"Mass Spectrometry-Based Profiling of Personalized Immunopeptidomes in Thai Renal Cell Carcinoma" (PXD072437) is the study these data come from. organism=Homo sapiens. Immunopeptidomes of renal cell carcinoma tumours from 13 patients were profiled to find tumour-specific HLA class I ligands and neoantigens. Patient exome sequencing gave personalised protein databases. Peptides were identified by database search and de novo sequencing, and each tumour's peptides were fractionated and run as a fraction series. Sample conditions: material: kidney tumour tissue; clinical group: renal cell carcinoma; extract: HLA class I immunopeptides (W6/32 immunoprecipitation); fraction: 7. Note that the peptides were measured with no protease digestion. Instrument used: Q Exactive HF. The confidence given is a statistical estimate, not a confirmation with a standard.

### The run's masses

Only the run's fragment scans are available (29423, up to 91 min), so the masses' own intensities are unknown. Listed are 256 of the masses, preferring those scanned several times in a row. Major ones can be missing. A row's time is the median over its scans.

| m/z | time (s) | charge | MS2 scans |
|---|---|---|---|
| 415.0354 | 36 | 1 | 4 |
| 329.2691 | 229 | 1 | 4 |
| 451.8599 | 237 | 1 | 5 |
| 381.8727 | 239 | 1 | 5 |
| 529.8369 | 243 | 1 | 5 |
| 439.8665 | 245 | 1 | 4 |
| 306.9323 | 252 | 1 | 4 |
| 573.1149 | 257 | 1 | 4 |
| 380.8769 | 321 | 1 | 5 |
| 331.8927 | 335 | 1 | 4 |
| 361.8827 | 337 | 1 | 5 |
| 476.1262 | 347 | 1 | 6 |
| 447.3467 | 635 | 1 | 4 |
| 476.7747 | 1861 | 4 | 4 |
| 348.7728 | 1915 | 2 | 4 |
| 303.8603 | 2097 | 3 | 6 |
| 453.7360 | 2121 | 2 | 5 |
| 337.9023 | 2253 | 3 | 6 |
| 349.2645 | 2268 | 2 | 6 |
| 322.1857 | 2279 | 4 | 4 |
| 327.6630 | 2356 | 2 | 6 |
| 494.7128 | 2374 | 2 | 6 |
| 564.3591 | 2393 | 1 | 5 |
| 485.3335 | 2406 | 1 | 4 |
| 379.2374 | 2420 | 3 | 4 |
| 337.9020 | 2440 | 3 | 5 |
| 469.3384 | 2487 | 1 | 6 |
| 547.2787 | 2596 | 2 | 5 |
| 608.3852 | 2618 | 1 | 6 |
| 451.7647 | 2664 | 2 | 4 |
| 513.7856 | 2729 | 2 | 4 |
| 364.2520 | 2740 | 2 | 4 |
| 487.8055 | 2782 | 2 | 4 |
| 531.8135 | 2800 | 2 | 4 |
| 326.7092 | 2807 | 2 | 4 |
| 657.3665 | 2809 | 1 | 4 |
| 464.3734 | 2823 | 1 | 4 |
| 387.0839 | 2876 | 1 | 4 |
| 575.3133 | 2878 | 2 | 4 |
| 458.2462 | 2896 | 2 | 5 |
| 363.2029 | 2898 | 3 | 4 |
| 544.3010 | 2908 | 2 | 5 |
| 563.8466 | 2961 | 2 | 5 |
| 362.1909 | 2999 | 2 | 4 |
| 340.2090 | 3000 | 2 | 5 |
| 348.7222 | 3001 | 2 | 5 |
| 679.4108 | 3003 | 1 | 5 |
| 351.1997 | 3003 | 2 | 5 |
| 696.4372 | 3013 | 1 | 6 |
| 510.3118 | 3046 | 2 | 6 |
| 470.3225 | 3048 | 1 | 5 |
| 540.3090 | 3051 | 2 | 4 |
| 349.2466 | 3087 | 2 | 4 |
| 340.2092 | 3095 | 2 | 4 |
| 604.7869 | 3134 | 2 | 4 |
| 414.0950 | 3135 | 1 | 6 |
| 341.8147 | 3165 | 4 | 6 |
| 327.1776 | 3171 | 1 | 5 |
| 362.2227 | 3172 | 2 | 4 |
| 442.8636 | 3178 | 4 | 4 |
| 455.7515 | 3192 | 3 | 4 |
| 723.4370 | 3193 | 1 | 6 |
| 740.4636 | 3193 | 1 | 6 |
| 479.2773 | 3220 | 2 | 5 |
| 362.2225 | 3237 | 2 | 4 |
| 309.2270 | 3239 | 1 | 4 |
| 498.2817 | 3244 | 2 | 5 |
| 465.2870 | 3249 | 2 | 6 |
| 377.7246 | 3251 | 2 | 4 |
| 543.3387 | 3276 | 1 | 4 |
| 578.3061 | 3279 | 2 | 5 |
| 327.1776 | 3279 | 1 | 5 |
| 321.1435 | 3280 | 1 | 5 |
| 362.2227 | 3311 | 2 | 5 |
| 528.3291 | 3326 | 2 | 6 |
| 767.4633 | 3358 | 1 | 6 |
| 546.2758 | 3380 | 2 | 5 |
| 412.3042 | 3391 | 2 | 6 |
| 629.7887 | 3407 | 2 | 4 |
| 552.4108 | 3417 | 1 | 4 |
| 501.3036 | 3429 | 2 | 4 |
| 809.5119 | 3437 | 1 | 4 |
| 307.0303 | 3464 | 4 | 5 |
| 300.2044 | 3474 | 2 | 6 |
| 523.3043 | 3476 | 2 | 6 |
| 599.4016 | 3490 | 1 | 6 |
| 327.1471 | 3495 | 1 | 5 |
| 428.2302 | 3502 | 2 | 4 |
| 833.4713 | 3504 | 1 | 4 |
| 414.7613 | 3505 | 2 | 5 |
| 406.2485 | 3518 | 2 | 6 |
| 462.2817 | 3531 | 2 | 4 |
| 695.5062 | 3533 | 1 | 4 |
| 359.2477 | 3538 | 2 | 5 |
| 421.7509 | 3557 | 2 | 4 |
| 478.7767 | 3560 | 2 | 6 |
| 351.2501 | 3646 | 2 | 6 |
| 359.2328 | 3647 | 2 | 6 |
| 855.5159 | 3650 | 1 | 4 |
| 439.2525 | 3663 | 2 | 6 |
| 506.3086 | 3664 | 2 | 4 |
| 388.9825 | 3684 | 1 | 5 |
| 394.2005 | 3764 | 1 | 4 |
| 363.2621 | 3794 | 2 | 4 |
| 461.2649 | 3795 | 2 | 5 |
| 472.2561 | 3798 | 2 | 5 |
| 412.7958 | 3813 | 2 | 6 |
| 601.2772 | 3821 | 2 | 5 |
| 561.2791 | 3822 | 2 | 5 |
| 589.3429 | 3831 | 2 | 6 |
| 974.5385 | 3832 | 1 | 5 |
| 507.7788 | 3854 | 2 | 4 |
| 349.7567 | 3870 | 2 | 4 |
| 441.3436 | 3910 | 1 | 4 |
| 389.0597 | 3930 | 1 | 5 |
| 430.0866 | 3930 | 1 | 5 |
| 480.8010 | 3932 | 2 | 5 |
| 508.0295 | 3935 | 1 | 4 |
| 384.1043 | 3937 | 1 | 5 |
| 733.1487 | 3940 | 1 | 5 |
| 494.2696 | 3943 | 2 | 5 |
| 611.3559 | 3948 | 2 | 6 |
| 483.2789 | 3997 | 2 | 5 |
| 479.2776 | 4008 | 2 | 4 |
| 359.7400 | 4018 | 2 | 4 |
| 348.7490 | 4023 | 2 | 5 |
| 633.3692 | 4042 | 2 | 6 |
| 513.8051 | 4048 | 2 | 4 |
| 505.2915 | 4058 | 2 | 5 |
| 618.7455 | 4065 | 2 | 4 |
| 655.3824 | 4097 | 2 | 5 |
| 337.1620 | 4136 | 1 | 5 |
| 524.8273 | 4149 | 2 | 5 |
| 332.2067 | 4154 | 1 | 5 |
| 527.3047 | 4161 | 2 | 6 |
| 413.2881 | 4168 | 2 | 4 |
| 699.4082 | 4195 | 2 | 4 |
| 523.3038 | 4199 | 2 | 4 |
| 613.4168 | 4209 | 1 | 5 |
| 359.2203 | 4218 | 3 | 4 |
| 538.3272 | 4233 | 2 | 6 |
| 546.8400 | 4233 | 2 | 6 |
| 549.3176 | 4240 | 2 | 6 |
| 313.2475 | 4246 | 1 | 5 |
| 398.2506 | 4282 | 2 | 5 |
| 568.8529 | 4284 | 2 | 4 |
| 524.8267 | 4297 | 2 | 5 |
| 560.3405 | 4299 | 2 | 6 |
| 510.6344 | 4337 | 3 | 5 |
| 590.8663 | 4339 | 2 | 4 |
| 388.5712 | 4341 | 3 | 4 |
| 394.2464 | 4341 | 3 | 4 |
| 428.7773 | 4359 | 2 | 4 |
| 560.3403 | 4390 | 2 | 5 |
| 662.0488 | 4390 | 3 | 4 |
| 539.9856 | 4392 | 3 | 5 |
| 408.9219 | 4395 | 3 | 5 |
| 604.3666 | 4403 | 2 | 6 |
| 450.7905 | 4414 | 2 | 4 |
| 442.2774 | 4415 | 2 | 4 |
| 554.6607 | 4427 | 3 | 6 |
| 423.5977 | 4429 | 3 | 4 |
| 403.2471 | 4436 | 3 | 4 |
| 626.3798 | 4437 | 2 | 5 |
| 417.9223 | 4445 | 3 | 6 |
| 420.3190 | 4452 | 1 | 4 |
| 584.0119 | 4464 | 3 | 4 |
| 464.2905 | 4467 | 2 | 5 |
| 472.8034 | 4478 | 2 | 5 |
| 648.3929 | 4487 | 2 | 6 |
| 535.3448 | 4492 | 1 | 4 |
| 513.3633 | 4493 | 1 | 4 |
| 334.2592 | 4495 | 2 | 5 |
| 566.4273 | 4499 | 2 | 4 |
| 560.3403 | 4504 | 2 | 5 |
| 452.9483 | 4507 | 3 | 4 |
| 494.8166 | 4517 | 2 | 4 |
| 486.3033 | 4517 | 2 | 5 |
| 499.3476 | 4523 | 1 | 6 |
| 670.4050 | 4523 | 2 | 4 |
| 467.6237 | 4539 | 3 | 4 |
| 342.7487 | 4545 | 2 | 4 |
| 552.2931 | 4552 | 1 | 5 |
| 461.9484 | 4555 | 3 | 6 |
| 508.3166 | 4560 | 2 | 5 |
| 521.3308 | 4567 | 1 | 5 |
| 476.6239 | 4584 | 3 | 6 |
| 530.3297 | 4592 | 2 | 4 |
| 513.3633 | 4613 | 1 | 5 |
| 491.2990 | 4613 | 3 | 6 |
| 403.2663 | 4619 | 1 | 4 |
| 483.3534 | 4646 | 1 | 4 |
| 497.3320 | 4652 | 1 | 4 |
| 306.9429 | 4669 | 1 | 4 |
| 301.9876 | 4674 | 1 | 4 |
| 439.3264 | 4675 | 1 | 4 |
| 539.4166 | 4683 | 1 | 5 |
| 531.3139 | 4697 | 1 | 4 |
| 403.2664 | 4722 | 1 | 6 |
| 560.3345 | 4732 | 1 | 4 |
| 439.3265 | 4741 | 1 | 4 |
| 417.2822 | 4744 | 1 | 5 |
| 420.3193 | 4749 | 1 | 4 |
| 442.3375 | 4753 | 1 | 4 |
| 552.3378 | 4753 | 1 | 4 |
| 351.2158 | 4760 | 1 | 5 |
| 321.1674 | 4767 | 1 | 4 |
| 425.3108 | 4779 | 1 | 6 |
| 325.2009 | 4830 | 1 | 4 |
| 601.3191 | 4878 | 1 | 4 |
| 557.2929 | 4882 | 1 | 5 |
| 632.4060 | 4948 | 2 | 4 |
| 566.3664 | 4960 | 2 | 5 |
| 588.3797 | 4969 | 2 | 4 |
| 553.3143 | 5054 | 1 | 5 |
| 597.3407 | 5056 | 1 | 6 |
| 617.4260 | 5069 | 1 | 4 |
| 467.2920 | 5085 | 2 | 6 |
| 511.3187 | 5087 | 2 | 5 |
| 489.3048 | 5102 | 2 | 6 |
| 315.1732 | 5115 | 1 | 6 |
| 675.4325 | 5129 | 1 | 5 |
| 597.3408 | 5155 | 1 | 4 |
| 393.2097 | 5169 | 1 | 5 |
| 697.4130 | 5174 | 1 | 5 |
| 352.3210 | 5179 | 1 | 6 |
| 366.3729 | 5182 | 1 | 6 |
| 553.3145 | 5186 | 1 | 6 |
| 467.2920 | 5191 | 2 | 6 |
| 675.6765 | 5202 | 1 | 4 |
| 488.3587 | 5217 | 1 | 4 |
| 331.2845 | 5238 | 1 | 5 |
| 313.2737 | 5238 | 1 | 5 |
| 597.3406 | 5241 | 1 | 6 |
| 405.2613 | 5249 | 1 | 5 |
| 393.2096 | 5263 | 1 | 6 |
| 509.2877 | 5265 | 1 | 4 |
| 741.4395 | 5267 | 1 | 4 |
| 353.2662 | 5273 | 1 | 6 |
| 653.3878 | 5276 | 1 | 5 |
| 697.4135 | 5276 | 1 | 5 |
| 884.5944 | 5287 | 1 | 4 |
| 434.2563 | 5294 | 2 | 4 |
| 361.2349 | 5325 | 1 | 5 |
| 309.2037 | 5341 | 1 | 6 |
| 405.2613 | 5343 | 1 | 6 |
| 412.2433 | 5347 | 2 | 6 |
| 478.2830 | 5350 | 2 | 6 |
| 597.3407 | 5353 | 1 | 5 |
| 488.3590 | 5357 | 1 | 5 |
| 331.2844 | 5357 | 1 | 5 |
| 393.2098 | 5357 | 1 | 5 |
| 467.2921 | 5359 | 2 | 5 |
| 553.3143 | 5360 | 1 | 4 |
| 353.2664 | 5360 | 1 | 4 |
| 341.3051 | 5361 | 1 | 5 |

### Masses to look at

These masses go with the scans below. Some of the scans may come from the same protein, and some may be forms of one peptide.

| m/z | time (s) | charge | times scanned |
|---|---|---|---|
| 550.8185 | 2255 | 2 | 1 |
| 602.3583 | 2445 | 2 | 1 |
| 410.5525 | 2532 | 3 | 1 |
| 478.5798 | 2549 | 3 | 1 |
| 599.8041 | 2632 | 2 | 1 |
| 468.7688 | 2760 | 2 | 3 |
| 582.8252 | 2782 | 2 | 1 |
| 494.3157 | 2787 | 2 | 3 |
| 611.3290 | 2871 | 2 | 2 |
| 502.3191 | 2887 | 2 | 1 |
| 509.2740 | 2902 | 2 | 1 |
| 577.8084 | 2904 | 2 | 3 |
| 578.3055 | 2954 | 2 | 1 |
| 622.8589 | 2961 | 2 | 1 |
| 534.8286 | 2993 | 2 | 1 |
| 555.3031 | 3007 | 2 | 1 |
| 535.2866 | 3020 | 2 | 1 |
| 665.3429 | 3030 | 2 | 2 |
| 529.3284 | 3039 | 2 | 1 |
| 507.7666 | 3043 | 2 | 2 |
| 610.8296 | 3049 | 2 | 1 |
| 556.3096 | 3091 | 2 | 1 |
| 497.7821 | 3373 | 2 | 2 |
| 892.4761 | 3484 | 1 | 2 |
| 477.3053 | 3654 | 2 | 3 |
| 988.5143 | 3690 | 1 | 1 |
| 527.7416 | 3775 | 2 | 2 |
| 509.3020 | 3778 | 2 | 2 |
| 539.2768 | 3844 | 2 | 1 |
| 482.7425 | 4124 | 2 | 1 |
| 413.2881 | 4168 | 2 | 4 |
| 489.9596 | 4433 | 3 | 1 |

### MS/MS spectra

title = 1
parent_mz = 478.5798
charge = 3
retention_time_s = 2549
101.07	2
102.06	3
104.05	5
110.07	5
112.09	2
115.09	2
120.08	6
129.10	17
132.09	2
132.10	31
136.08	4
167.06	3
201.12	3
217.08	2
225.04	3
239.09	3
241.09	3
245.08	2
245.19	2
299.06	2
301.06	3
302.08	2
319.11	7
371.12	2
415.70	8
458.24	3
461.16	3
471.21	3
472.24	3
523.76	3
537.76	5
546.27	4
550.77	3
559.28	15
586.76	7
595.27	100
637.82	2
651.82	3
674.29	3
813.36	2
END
Best candidate: REMQERIMDLL - 0.99
Peak annotations:
132.10	y1
245.19	y2
674.29	b5
415.70	b6++
472.24	b7++
537.76	b8++
595.27	b9++
651.82	b10++
813.36	b6-NH3
586.76	b9-NH3++
101.07	imm Q
102.06	imm E
104.05	imm M
112.09	imm R-NH3

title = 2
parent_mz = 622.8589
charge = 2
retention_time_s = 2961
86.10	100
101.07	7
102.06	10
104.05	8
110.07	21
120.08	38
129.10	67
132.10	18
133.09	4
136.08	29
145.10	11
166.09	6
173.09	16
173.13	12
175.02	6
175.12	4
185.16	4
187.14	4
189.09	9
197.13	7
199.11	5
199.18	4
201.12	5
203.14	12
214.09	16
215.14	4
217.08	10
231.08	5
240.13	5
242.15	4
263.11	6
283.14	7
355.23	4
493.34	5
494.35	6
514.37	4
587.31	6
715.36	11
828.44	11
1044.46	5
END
Best candidate: SEEKLQILTAL - 0.99
Peak annotations:
132.10	y1
203.14	y2
217.08	b2
587.31	b5
715.36	b6
828.44	b7
189.09	a2
355.23	int LQI
86.10	imm L/I
101.07	imm Q
102.06	imm E

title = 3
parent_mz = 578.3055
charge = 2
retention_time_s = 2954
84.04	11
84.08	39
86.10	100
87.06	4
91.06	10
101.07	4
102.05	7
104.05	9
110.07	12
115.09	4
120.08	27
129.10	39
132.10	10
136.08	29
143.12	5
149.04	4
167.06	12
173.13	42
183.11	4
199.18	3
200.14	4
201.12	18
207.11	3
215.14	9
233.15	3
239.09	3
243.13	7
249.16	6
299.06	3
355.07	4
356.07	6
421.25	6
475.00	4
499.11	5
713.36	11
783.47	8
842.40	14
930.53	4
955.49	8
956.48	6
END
Best candidate: SLIEYEFRV - 0.80; SILEYRDFL - 0.15
The evidence is split between these peptides.
Peak annotations, taking the likeliest candidate:
421.25	y3
713.36	y5
842.40	y6
955.49	y7
201.12	b2
183.11	b2-H2O
173.13	a2
215.14	int IE-CO
243.13	int IE
84.04	imm E-H2O
86.10	imm L/I
102.05	imm E
120.08	imm F
136.08	imm Y

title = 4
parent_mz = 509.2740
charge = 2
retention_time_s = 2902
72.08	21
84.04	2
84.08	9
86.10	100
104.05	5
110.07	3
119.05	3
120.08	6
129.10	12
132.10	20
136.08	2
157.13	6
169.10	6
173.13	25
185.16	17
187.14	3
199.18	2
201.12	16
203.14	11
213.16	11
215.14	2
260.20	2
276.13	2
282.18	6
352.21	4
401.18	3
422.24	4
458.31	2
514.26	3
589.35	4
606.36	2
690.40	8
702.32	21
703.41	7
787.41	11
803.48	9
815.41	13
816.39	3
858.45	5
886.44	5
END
Best candidate: REDLMGLAI - 0.99
Peak annotations:
132.10	y1
203.14	y2
401.18	b3
514.26	b4
702.32	b6
815.41	b7
886.44	b8
787.41	a7
858.45	a8
84.04	imm E-H2O
86.10	imm L/I
104.05	imm M

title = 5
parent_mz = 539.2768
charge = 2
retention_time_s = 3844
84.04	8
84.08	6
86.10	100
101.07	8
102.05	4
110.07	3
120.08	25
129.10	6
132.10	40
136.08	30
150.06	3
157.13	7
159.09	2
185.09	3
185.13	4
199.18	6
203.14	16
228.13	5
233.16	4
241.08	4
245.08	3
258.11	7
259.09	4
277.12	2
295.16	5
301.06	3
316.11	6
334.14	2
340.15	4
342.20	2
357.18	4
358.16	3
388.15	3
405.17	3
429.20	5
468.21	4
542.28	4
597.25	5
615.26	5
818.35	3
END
Best candidate: EEVQEFLAL - 0.98
Peak annotations:
132.10	y1
203.14	y2
259.09	b2
358.16	b3
615.26	b5
185.13	y2-H2O
241.08	b2-H2O
340.15	b3-H2O
468.21	b4-H2O
597.25	b5-H2O
102.05	a1
228.13	int VQ
258.11	int QE
277.12	int EF
357.18	int EVQ
84.04	imm E-H2O
86.10	imm L/I
101.07	imm Q
120.08	imm F

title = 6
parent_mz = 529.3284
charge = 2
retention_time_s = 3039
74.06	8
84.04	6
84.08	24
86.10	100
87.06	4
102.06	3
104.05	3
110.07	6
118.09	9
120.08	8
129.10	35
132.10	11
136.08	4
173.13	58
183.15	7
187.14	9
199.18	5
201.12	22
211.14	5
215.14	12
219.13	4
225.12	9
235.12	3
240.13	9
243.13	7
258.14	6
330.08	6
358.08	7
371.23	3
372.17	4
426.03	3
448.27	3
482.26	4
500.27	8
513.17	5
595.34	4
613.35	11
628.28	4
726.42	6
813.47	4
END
Best candidate: LSLADLSLLL - 0.85
Peak annotations:
132.10	y1
201.12	b2
500.27	b5
613.35	b6
813.47	b8
482.26	b5-H2O
595.34	b6-H2O
173.13	a2
86.10	imm L/I

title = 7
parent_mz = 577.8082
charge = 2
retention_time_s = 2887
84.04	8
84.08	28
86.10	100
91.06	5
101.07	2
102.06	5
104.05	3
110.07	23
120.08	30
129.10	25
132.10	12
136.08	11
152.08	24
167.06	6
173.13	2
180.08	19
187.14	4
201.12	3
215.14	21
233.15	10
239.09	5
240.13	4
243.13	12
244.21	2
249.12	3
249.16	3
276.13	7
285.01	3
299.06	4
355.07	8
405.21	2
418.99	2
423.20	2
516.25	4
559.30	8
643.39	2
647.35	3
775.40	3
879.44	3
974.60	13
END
Best candidate: IEEKFQFTL - 0.98
Peak annotations:
132.10	y1
233.15	y2
243.13	b2
647.35	b5
775.40	b6
215.14	a2
249.12	int FT
276.13	int FQ
405.21	int EKF
423.20	int FQF
84.04	imm E-H2O
84.08	imm K-NH3
86.10	imm L/I
101.07	imm Q
102.06	imm E
120.08	imm F

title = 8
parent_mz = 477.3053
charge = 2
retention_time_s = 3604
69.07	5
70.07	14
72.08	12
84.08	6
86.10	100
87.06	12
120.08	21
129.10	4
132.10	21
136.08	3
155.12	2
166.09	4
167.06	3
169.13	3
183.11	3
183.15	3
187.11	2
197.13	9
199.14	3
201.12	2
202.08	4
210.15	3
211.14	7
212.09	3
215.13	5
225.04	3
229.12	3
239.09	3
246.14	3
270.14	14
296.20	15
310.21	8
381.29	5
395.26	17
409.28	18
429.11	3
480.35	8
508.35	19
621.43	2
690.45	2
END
Best candidate: LPVVVISNI - 0.99
Peak annotations:
132.10	y1
246.14	y2
211.14	b2
310.21	b3
409.28	b4
508.35	b5
621.43	b6
229.12	y2-NH3
690.45	b7-H2O
183.15	a2
381.29	a4
480.35	a5
169.13	int PV-CO
183.11	int IS-H2O
197.13	int PV
199.14	int VV
201.12	int IS
202.08	int SN
296.20	int PVV
395.26	int PVVV
70.07	imm P
72.08	imm V
86.10	imm L/I
87.06	imm N

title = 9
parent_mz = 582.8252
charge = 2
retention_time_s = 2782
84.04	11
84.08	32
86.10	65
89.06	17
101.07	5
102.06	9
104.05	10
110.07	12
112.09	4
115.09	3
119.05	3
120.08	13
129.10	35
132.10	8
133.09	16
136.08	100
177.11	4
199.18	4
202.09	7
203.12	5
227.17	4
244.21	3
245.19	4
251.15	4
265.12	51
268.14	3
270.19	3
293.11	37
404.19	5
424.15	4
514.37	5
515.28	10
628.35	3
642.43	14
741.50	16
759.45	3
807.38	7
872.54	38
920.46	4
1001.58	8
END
Best candidate: YEMVQRILL - 0.99
Peak annotations:
132.10	y1
245.19	y2
514.37	y4
642.43	y5
741.50	y6
872.54	y7
1001.58	y8
293.11	b2
424.15	b3
807.38	b6
404.19	b6++
920.46	b7
227.17	y2-H2O
265.12	a2
270.19	int RI
515.28	int MVQR
84.04	imm E-H2O
86.10	imm L/I
101.07	imm Q
102.06	imm E
104.05	imm M
112.09	imm R-NH3
136.08	imm Y

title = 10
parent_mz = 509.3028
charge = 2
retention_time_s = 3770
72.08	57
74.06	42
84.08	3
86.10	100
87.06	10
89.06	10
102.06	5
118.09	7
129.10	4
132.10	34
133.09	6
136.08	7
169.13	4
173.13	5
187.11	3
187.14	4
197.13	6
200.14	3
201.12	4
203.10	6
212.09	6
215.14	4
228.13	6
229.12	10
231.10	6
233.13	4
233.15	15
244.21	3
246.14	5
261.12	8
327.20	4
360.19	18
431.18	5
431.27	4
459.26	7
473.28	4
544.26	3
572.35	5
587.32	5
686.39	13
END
Best candidate: VPYVINVTL - 0.99
Peak annotations:
132.10	y1
233.15	y2
197.13	b2
360.19	b3
459.26	b4
572.35	b5
686.39	b6
215.14	y2-H2O
169.13	a2
431.27	a4
173.13	int VT-CO
200.14	int IN-CO
201.12	int VT
228.13	int IN
233.13	int PY-CO
261.12	int PY
327.20	int VIN
473.28	int PYVI
587.32	int PYVIN
72.08	imm V
74.06	imm T
86.10	imm L/I
87.06	imm N
136.08	imm Y

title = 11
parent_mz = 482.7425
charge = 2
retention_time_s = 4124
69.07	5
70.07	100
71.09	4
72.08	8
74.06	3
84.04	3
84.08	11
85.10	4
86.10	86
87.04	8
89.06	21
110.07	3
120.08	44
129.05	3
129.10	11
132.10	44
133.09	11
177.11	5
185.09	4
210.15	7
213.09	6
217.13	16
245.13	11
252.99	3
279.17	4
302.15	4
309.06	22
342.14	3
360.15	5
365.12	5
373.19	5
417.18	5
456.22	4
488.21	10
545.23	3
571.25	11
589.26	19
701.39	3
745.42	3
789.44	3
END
Best candidate: DPFGATPFI - 0.99
Peak annotations:
132.10	y1
279.17	y2
213.09	b2
360.15	b3
417.18	b4
488.21	b5
589.26	b6
342.14	b3-H2O
571.25	b6-H2O
185.09	a2
217.13	int PF-CO
245.13	int PF
302.15	int PFG
373.19	int PFGA
70.07	imm P
74.06	imm T
86.10	imm L/I
120.08	imm F

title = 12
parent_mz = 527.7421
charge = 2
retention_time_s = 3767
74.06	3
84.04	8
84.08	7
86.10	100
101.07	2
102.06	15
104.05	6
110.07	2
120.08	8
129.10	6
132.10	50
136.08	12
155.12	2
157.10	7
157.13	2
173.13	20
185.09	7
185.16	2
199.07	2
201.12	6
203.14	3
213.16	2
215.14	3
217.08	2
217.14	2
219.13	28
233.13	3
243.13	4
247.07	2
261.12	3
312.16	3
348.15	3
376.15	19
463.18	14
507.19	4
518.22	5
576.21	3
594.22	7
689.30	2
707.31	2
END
Best candidate: SPYDMLESI - 0.99
Peak annotations:
132.10	y1
219.13	y2
185.09	b2
348.15	b3
463.18	b4
594.22	b5
707.31	b6
201.12	y2-H2O
576.21	b5-H2O
689.30	b6-H2O
157.10	a2
199.07	int ES-H2O
215.14	int LE-CO
217.08	int ES
233.13	int PY-CO
243.13	int LE
247.07	int DM
261.12	int PY
376.15	int PYD
507.19	int PYDM
84.04	imm E-H2O
86.10	imm L/I
102.06	imm E
104.05	imm M
136.08	imm Y

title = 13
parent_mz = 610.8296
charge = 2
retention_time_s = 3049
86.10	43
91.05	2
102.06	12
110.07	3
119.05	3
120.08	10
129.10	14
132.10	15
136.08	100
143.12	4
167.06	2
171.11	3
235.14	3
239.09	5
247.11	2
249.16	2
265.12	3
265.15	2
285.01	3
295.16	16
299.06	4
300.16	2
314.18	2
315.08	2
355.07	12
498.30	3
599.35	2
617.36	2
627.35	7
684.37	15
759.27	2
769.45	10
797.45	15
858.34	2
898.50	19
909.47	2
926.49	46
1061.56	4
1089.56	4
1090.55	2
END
Best candidate: REVLEGLEYL - 0.98
Peak annotations:
132.10	y1
295.16	y2
498.30	b4
627.35	b5
314.18	b5++
684.37	b6
797.45	b7
926.49	b8
1089.56	b9
909.47	b8-NH3
599.35	a5
769.45	a7
898.50	a8
1061.56	a9
143.12	int GL-CO
171.11	int GL
300.16	int LEG
86.10	imm L/I
102.06	imm E
136.08	imm Y

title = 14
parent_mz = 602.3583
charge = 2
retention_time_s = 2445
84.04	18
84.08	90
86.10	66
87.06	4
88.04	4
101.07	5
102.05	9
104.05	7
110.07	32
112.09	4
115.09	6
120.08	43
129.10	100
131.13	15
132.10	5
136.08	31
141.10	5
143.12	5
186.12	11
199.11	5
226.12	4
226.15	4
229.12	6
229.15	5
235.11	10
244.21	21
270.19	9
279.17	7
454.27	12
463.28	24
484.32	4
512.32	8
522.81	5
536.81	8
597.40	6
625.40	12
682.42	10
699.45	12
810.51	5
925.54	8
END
Best candidate: RELLLGKDFL - 0.99
Peak annotations:
132.10	y1
279.17	y2
512.32	b4
625.40	b5
682.42	b6
810.51	b7
925.54	b8
463.28	b8++
536.81	b9++
454.27	b8-H2O++
484.32	a4
597.40	a5
84.04	imm E-H2O
84.08	imm K-NH3
86.10	imm L/I
88.04	imm D
102.05	imm E
112.09	imm R-NH3
120.08	imm F

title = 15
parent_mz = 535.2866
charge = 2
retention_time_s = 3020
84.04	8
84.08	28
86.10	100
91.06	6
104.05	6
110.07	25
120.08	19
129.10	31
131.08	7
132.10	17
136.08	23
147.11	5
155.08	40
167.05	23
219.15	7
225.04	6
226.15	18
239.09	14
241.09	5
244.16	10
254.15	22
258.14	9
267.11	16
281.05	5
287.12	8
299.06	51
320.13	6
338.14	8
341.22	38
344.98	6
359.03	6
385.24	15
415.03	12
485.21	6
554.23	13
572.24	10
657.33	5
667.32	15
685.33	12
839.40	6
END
Best candidate: HEAFSIPGVL - 0.99
Peak annotations:
132.10	y1
385.24	y4
267.11	b2
338.14	b3
485.21	b4
572.24	b5
685.33	b6
839.40	b8
320.13	b3-H2O
554.23	b5-H2O
667.32	b6-H2O
657.33	a6
155.08	int PG
254.15	int PGV
84.04	imm E-H2O
86.10	imm L/I
110.07	imm H
120.08	imm F

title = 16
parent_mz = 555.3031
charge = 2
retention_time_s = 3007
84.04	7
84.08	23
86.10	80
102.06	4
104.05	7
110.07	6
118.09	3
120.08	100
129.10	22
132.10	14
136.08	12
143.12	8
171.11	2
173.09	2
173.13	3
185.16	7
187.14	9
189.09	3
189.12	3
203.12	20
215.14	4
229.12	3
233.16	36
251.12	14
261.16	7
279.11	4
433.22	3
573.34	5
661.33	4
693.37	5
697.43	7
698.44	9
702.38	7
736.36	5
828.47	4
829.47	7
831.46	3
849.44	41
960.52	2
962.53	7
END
Best candidate: FLFERVEGI - 0.99
Peak annotations:
132.10	y1
189.12	y2
573.34	y5
702.38	y6
849.44	y7
962.53	y8
261.16	b2
693.37	b5
171.11	y2-H2O
233.16	a2
229.12	int VE
433.22	int FER
84.04	imm E-H2O
86.10	imm L/I
102.06	imm E
120.08	imm F

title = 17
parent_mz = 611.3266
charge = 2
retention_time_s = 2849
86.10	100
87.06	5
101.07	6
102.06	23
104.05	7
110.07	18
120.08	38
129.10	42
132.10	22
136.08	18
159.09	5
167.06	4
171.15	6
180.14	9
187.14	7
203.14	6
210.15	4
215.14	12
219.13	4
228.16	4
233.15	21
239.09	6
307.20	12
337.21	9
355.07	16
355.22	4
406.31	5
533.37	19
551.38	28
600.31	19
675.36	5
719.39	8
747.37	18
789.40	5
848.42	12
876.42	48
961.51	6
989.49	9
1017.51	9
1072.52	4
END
Best candidate: RELSNFELTL - 0.99
Peak annotations:
132.10	y1
233.15	y2
600.31	b5
747.37	b6
876.42	b7
989.49	b8
215.14	y2-H2O
719.39	a6
848.42	a7
961.51	a8
86.10	imm L/I
87.06	imm N
102.06	imm E
120.08	imm F

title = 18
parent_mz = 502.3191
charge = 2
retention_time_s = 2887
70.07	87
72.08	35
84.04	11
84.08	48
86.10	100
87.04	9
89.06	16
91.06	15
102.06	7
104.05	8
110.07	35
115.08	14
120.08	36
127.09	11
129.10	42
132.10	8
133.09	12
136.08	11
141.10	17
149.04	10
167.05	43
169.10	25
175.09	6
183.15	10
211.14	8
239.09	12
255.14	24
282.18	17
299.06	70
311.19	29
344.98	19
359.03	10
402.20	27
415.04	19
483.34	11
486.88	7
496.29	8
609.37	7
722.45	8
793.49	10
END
Best candidate: LPALLLQHV - 0.95
Peak annotations:
255.14	y2
496.29	y4
609.37	y5
722.45	y6
793.49	y7
211.14	b2
282.18	b3
183.15	a2
70.07	imm P
72.08	imm V
84.04	imm Q-NH3
86.10	imm L/I
110.07	imm H

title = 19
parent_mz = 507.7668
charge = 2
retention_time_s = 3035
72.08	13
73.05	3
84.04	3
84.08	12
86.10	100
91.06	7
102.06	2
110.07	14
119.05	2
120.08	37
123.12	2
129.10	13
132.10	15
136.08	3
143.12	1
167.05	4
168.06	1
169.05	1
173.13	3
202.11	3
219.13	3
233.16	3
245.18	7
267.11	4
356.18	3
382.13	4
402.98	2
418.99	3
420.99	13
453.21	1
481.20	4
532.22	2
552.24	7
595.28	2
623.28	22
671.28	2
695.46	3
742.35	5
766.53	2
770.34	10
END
Best candidate: HEDVAAFLL - 0.99
Peak annotations:
132.10	y1
245.18	y2
267.11	b2
382.13	b3
481.20	b4
552.24	b5
623.28	b6
770.34	b7
453.21	a4
595.28	a6
742.35	a7
72.08	imm V
84.04	imm E-H2O
86.10	imm L/I
102.06	imm E
110.07	imm H
120.08	imm F

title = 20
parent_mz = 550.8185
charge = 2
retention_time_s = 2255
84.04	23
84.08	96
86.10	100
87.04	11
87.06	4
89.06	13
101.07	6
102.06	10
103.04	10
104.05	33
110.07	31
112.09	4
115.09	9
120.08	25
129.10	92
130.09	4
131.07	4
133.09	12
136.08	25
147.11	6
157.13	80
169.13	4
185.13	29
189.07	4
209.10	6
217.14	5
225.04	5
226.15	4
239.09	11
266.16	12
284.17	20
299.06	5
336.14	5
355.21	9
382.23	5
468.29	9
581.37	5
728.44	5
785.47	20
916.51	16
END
Best candidate: AIMGFILAHK - 0.99
Peak annotations:
147.11	y1
284.17	y2
355.21	y3
468.29	y4
581.37	y5
728.44	y6
785.47	y7
916.51	y8
185.13	b2
129.10	y1-H2O
130.09	y1-NH3
266.16	y2-H2O
157.13	a2
189.07	int MG
209.10	int AH
336.14	int MGF
84.08	imm K-NH3
86.10	imm L/I
104.05	imm M
110.07	imm H
120.08	imm F

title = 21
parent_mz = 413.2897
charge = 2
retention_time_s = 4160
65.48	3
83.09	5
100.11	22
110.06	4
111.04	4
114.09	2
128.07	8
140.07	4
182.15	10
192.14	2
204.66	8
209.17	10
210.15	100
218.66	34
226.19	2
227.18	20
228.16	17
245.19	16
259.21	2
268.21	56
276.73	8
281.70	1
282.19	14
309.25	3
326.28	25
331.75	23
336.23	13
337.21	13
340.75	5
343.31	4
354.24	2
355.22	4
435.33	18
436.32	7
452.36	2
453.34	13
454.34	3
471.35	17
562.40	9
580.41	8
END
Best candidate: no reliable match

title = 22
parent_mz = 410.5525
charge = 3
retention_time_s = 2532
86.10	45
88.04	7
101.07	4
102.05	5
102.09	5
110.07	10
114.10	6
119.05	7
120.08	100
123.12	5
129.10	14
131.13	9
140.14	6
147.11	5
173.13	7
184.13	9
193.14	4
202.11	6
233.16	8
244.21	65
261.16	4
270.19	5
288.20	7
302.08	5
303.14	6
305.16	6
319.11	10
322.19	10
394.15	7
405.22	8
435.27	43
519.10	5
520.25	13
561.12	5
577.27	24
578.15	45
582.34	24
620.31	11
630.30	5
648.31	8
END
Best candidate: RTFDGAFLRF - 0.99
Peak annotations:
322.19	y2
435.27	y3
582.34	y4
405.22	b3
520.25	b4
577.27	b5
648.31	b6
305.16	y2-NH3
630.30	b6-H2O
620.31	a6
233.16	int FL-CO
261.16	int FL
270.19	int LR
86.10	imm L/I
88.04	imm D
120.08	imm F

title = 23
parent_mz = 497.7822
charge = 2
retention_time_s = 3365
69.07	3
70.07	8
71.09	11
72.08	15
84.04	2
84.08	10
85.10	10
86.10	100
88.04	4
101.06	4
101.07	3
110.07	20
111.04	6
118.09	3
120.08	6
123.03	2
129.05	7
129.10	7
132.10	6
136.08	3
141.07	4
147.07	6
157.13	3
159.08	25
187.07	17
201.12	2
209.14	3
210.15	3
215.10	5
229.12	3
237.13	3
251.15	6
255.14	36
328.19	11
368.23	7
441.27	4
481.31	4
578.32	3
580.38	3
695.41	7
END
Best candidate: DAIDVIIHV - 0.99
Peak annotations:
118.09	y1
255.14	y2
368.23	y3
481.31	y4
580.38	y5
695.41	y6
187.07	b2
237.13	y2-H2O
88.04	a1
159.08	a2
201.12	int ID-CO
215.10	int DV
229.12	int ID
251.15	int IH
328.19	int IDV
441.27	int IDVI
72.08	imm V
86.10	imm L/I
110.07	imm H

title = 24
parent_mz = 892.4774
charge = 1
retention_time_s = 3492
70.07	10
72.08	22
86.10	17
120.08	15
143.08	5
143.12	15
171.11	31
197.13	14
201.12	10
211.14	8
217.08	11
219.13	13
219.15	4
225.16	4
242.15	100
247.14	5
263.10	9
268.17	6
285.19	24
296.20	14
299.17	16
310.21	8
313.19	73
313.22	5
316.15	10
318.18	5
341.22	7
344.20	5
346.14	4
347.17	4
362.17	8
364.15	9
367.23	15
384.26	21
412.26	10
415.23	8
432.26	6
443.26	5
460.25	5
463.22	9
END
Best candidate: GLAAVFDTV - 0.98
Peak annotations:
219.13	y2
171.11	b2
242.15	b3
313.19	b4
412.26	b5
201.12	y2-H2O
316.15	y3-H2O
463.22	y4-H2O
143.12	a2
285.19	a4
384.26	a5
143.08	int AA
217.08	int DT
219.15	int VF-CO
247.14	int VF
263.10	int FD
318.18	int AVF
346.14	int FDT-H2O
362.17	int VFD
364.15	int FDT
72.08	imm V
86.10	imm L/I
120.08	imm F

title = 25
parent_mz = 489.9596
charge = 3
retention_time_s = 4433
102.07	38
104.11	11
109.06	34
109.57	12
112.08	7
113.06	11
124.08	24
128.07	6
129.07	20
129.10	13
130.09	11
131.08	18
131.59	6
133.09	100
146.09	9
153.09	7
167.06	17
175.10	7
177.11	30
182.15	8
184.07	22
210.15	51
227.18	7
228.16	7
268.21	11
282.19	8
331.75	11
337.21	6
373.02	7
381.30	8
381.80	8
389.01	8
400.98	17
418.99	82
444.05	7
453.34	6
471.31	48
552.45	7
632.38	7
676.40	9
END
Best candidate: unidentified

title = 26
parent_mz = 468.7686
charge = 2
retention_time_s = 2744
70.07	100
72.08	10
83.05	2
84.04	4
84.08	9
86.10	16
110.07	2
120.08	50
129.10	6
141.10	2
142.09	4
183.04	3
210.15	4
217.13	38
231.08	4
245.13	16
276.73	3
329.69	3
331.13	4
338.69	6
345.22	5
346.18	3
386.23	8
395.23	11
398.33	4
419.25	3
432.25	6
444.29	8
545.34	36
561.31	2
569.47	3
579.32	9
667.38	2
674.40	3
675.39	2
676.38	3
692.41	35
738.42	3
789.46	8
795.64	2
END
Best candidate: FPFTVGRI - 0.99
Peak annotations:
345.22	y3
444.29	y4
545.34	y5
692.41	y6
789.46	y7
395.23	y7++
245.13	b2
674.40	y6-H2O
386.23	y7-H2O++
217.13	a2
346.18	int PFT
70.07	imm P
72.08	imm V
86.10	imm L/I
120.08	imm F

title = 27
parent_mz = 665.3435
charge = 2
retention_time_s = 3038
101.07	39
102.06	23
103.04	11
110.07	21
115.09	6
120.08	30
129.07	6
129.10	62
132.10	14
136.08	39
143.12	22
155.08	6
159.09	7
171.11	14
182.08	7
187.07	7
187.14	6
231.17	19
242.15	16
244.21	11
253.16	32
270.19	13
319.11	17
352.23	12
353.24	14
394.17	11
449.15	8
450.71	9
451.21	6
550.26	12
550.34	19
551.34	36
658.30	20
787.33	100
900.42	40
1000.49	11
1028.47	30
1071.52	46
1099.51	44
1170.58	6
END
Best candidate: REWGEELQAVL - 0.99
Peak annotations:
132.10	y1
231.17	y2
658.30	b5
787.33	b6
394.17	b6++
900.42	b7
450.71	b7++
1028.47	b8
1099.51	b9
550.26	b9++
1071.52	a9
101.07	imm Q
102.06	imm E
159.09	imm W

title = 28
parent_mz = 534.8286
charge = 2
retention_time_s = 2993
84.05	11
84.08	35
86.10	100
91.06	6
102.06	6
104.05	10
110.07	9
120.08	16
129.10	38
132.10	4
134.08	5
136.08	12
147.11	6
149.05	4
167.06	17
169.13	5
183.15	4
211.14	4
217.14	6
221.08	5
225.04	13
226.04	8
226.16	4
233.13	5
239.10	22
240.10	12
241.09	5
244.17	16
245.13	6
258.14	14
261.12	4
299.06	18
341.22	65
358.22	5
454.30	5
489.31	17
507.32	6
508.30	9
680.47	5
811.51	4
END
Best candidate: SGLMLLLPPK - 0.99
Peak annotations:
147.11	y1
244.17	y2
341.22	y3
454.30	y4
680.47	y6
811.51	y7
258.14	b3
129.10	y1-H2O
226.16	y2-H2O
183.15	int LP-CO
211.14	int LP
217.14	int LM-CO
245.13	int LM
358.22	int LML
84.08	imm K-NH3
86.10	imm L/I
104.05	imm M

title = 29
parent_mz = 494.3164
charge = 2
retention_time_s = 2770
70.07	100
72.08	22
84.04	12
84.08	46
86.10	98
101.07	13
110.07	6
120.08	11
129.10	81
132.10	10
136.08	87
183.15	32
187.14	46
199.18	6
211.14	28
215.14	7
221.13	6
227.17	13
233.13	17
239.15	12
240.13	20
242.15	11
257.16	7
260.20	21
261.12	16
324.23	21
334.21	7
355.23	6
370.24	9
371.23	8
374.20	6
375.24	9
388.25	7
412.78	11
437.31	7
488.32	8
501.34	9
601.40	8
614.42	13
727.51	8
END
Best candidate: YPLLLQKI - 0.99
Peak annotations:
132.10	y1
260.20	y2
388.25	y3
501.34	y4
614.42	y5
727.51	y6
412.78	y7++
261.12	b2
374.20	b3
370.24	y3-H2O
371.23	y3-NH3
233.13	a2
183.15	int PL-CO
199.18	int LL-CO
211.14	int PL
227.17	int LL
242.15	int LQ
257.16	int QK
324.23	int PLL
355.23	int LLQ
437.31	int PLLL
70.07	imm P
84.04	imm Q-NH3
84.08	imm K-NH3
86.10	imm L/I
101.07	imm Q
136.08	imm Y

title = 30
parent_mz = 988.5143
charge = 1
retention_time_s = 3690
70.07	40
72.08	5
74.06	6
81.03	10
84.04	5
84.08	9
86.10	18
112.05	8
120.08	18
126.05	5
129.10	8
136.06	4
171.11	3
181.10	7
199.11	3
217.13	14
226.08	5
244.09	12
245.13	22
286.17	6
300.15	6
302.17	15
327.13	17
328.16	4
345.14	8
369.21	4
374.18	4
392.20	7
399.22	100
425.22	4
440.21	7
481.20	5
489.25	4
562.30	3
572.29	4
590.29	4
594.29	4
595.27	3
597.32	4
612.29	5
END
Best candidate: FPFPTPPSV - 0.99
Peak annotations:
302.17	y3
399.22	y4
597.32	y6
245.13	b2
392.20	b3
489.25	b4
590.29	b5
572.29	b5-H2O
217.13	a2
562.30	a5
171.11	int PT-CO
181.10	int PT-H2O
199.11	int PT
70.07	imm P
72.08	imm V
74.06	imm T
120.08	imm F

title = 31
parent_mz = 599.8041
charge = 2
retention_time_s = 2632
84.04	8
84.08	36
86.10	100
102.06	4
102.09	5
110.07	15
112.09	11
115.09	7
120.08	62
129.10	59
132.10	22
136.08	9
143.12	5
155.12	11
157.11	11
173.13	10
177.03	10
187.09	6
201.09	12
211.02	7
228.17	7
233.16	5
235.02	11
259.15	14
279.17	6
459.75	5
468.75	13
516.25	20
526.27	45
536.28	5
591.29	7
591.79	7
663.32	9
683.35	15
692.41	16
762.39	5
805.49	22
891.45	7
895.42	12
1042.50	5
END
Best candidate: RFPDFVRDF - 0.99
Peak annotations:
536.28	y4
683.35	y5
895.42	y7
1042.50	y8
516.25	b4
663.32	b5
762.39	b6
459.75	b7++
591.29	precursor-NH3++
112.09	imm R-NH3
120.08	imm F
591.79	precursor-NH3++ M+1

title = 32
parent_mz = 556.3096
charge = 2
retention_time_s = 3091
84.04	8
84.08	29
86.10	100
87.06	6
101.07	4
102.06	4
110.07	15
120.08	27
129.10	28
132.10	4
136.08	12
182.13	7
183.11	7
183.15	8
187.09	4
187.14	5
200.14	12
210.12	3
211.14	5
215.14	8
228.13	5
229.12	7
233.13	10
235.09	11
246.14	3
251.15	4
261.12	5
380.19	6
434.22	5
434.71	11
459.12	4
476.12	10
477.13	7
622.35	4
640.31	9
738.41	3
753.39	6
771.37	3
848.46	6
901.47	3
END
Best candidate: LPYLEHLNL - 0.98
Peak annotations:
132.10	y1
246.14	y2
738.41	y6
901.47	y7
211.14	b2
753.39	b6
228.13	y2-H2O
229.12	y2-NH3
848.46	b7-H2O
183.15	a2
233.13	int PY-CO
251.15	int HL
261.12	int PY
380.19	int LEH
640.31	int PYLEH
84.04	imm E-H2O
86.10	imm L/I
87.06	imm N
102.06	imm E
110.07	imm H
136.08	imm Y

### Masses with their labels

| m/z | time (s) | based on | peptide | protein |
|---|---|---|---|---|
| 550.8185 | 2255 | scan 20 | AIMGFILAHK | MAOB |
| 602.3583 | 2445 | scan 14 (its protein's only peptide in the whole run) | RELLLGKDFL | ZNF264 (rests on one peptide) |
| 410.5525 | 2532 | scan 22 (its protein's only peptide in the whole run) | RTFDGAFLRF | TECTA (rests on one peptide) |
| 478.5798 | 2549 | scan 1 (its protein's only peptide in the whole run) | REMQERIMDLL | TOM1L1 (rests on one peptide) |
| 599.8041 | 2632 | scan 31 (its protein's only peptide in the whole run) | RFPDFVRDF | QTRT1 (rests on one peptide) |
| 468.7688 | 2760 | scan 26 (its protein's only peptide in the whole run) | FPFTVGRI | ACMSD (rests on one peptide) |
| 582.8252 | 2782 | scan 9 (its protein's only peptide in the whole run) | YEMVQRILL | RALGAPA2 (rests on one peptide) |
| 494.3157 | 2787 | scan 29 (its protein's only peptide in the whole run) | YPLLLQKI | ARHGEF37 (rests on one peptide) |
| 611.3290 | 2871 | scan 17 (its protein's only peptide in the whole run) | RELSNFELTL | FREM2 (rests on one peptide) |
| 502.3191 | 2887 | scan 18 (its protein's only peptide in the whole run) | LPALLLQHV | HGF (rests on one peptide) |
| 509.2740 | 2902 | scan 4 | REDLMGLAI | FXR2 (or a close relative) |
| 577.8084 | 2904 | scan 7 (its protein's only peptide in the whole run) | IEEKFQFTL | PIH1D2 (rests on one peptide) |
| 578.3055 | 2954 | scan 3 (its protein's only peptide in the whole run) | SLIEYEFRV (uncertain) | ITGA6, if the peptide is right (rests on one peptide) |
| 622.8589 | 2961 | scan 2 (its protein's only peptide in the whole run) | SEEKLQILTAL | BAZ1B (rests on one peptide) |
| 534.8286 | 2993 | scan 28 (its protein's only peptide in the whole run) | SGLMLLLPPK | MCM3AP (rests on one peptide) |
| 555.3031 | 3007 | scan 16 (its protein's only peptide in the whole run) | FLFERVEGI | HDAC11 (rests on one peptide) |
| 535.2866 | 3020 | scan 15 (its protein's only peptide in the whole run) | HEAFSIPGVL | FBXO38 (rests on one peptide) |
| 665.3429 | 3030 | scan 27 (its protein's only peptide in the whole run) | REWGEELQAVL | GEMIN4 (rests on one peptide) |
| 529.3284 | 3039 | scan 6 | LSLADLSLLL | - |
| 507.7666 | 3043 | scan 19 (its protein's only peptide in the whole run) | HEDVAAFLL | ANK3 (rests on one peptide) |
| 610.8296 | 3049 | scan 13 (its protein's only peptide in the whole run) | REVLEGLEYL | OXSR1 (rests on one peptide) |
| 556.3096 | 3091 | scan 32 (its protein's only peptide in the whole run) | LPYLEHLNL | FBXL5 (rests on one peptide) |
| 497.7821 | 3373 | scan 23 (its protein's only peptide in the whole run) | DAIDVIIHV | TRHDE (rests on one peptide) |
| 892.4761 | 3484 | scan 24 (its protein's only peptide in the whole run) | GLAAVFDTV | PIGQ (rests on one peptide) |
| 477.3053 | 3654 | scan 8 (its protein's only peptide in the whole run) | LPVVVISNI | STAT3 (rests on one peptide) |
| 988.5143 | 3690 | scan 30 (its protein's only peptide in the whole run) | FPFPTPPSV | DHX37 (rests on one peptide) |
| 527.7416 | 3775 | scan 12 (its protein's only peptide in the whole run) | SPYDMLESI | ANXA2 (or a close relative) (rests on one peptide) |
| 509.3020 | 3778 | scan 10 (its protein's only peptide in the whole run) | VPYVINVTL | DDX1 (rests on one peptide) |
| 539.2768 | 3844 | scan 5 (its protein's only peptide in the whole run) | EEVQEFLAL | SNX19 (rests on one peptide) |
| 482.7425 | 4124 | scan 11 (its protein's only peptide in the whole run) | DPFGATPFI | DGKH (rests on one peptide) |
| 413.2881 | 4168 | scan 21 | unlabelled | - |
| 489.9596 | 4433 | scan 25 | unlabelled | - |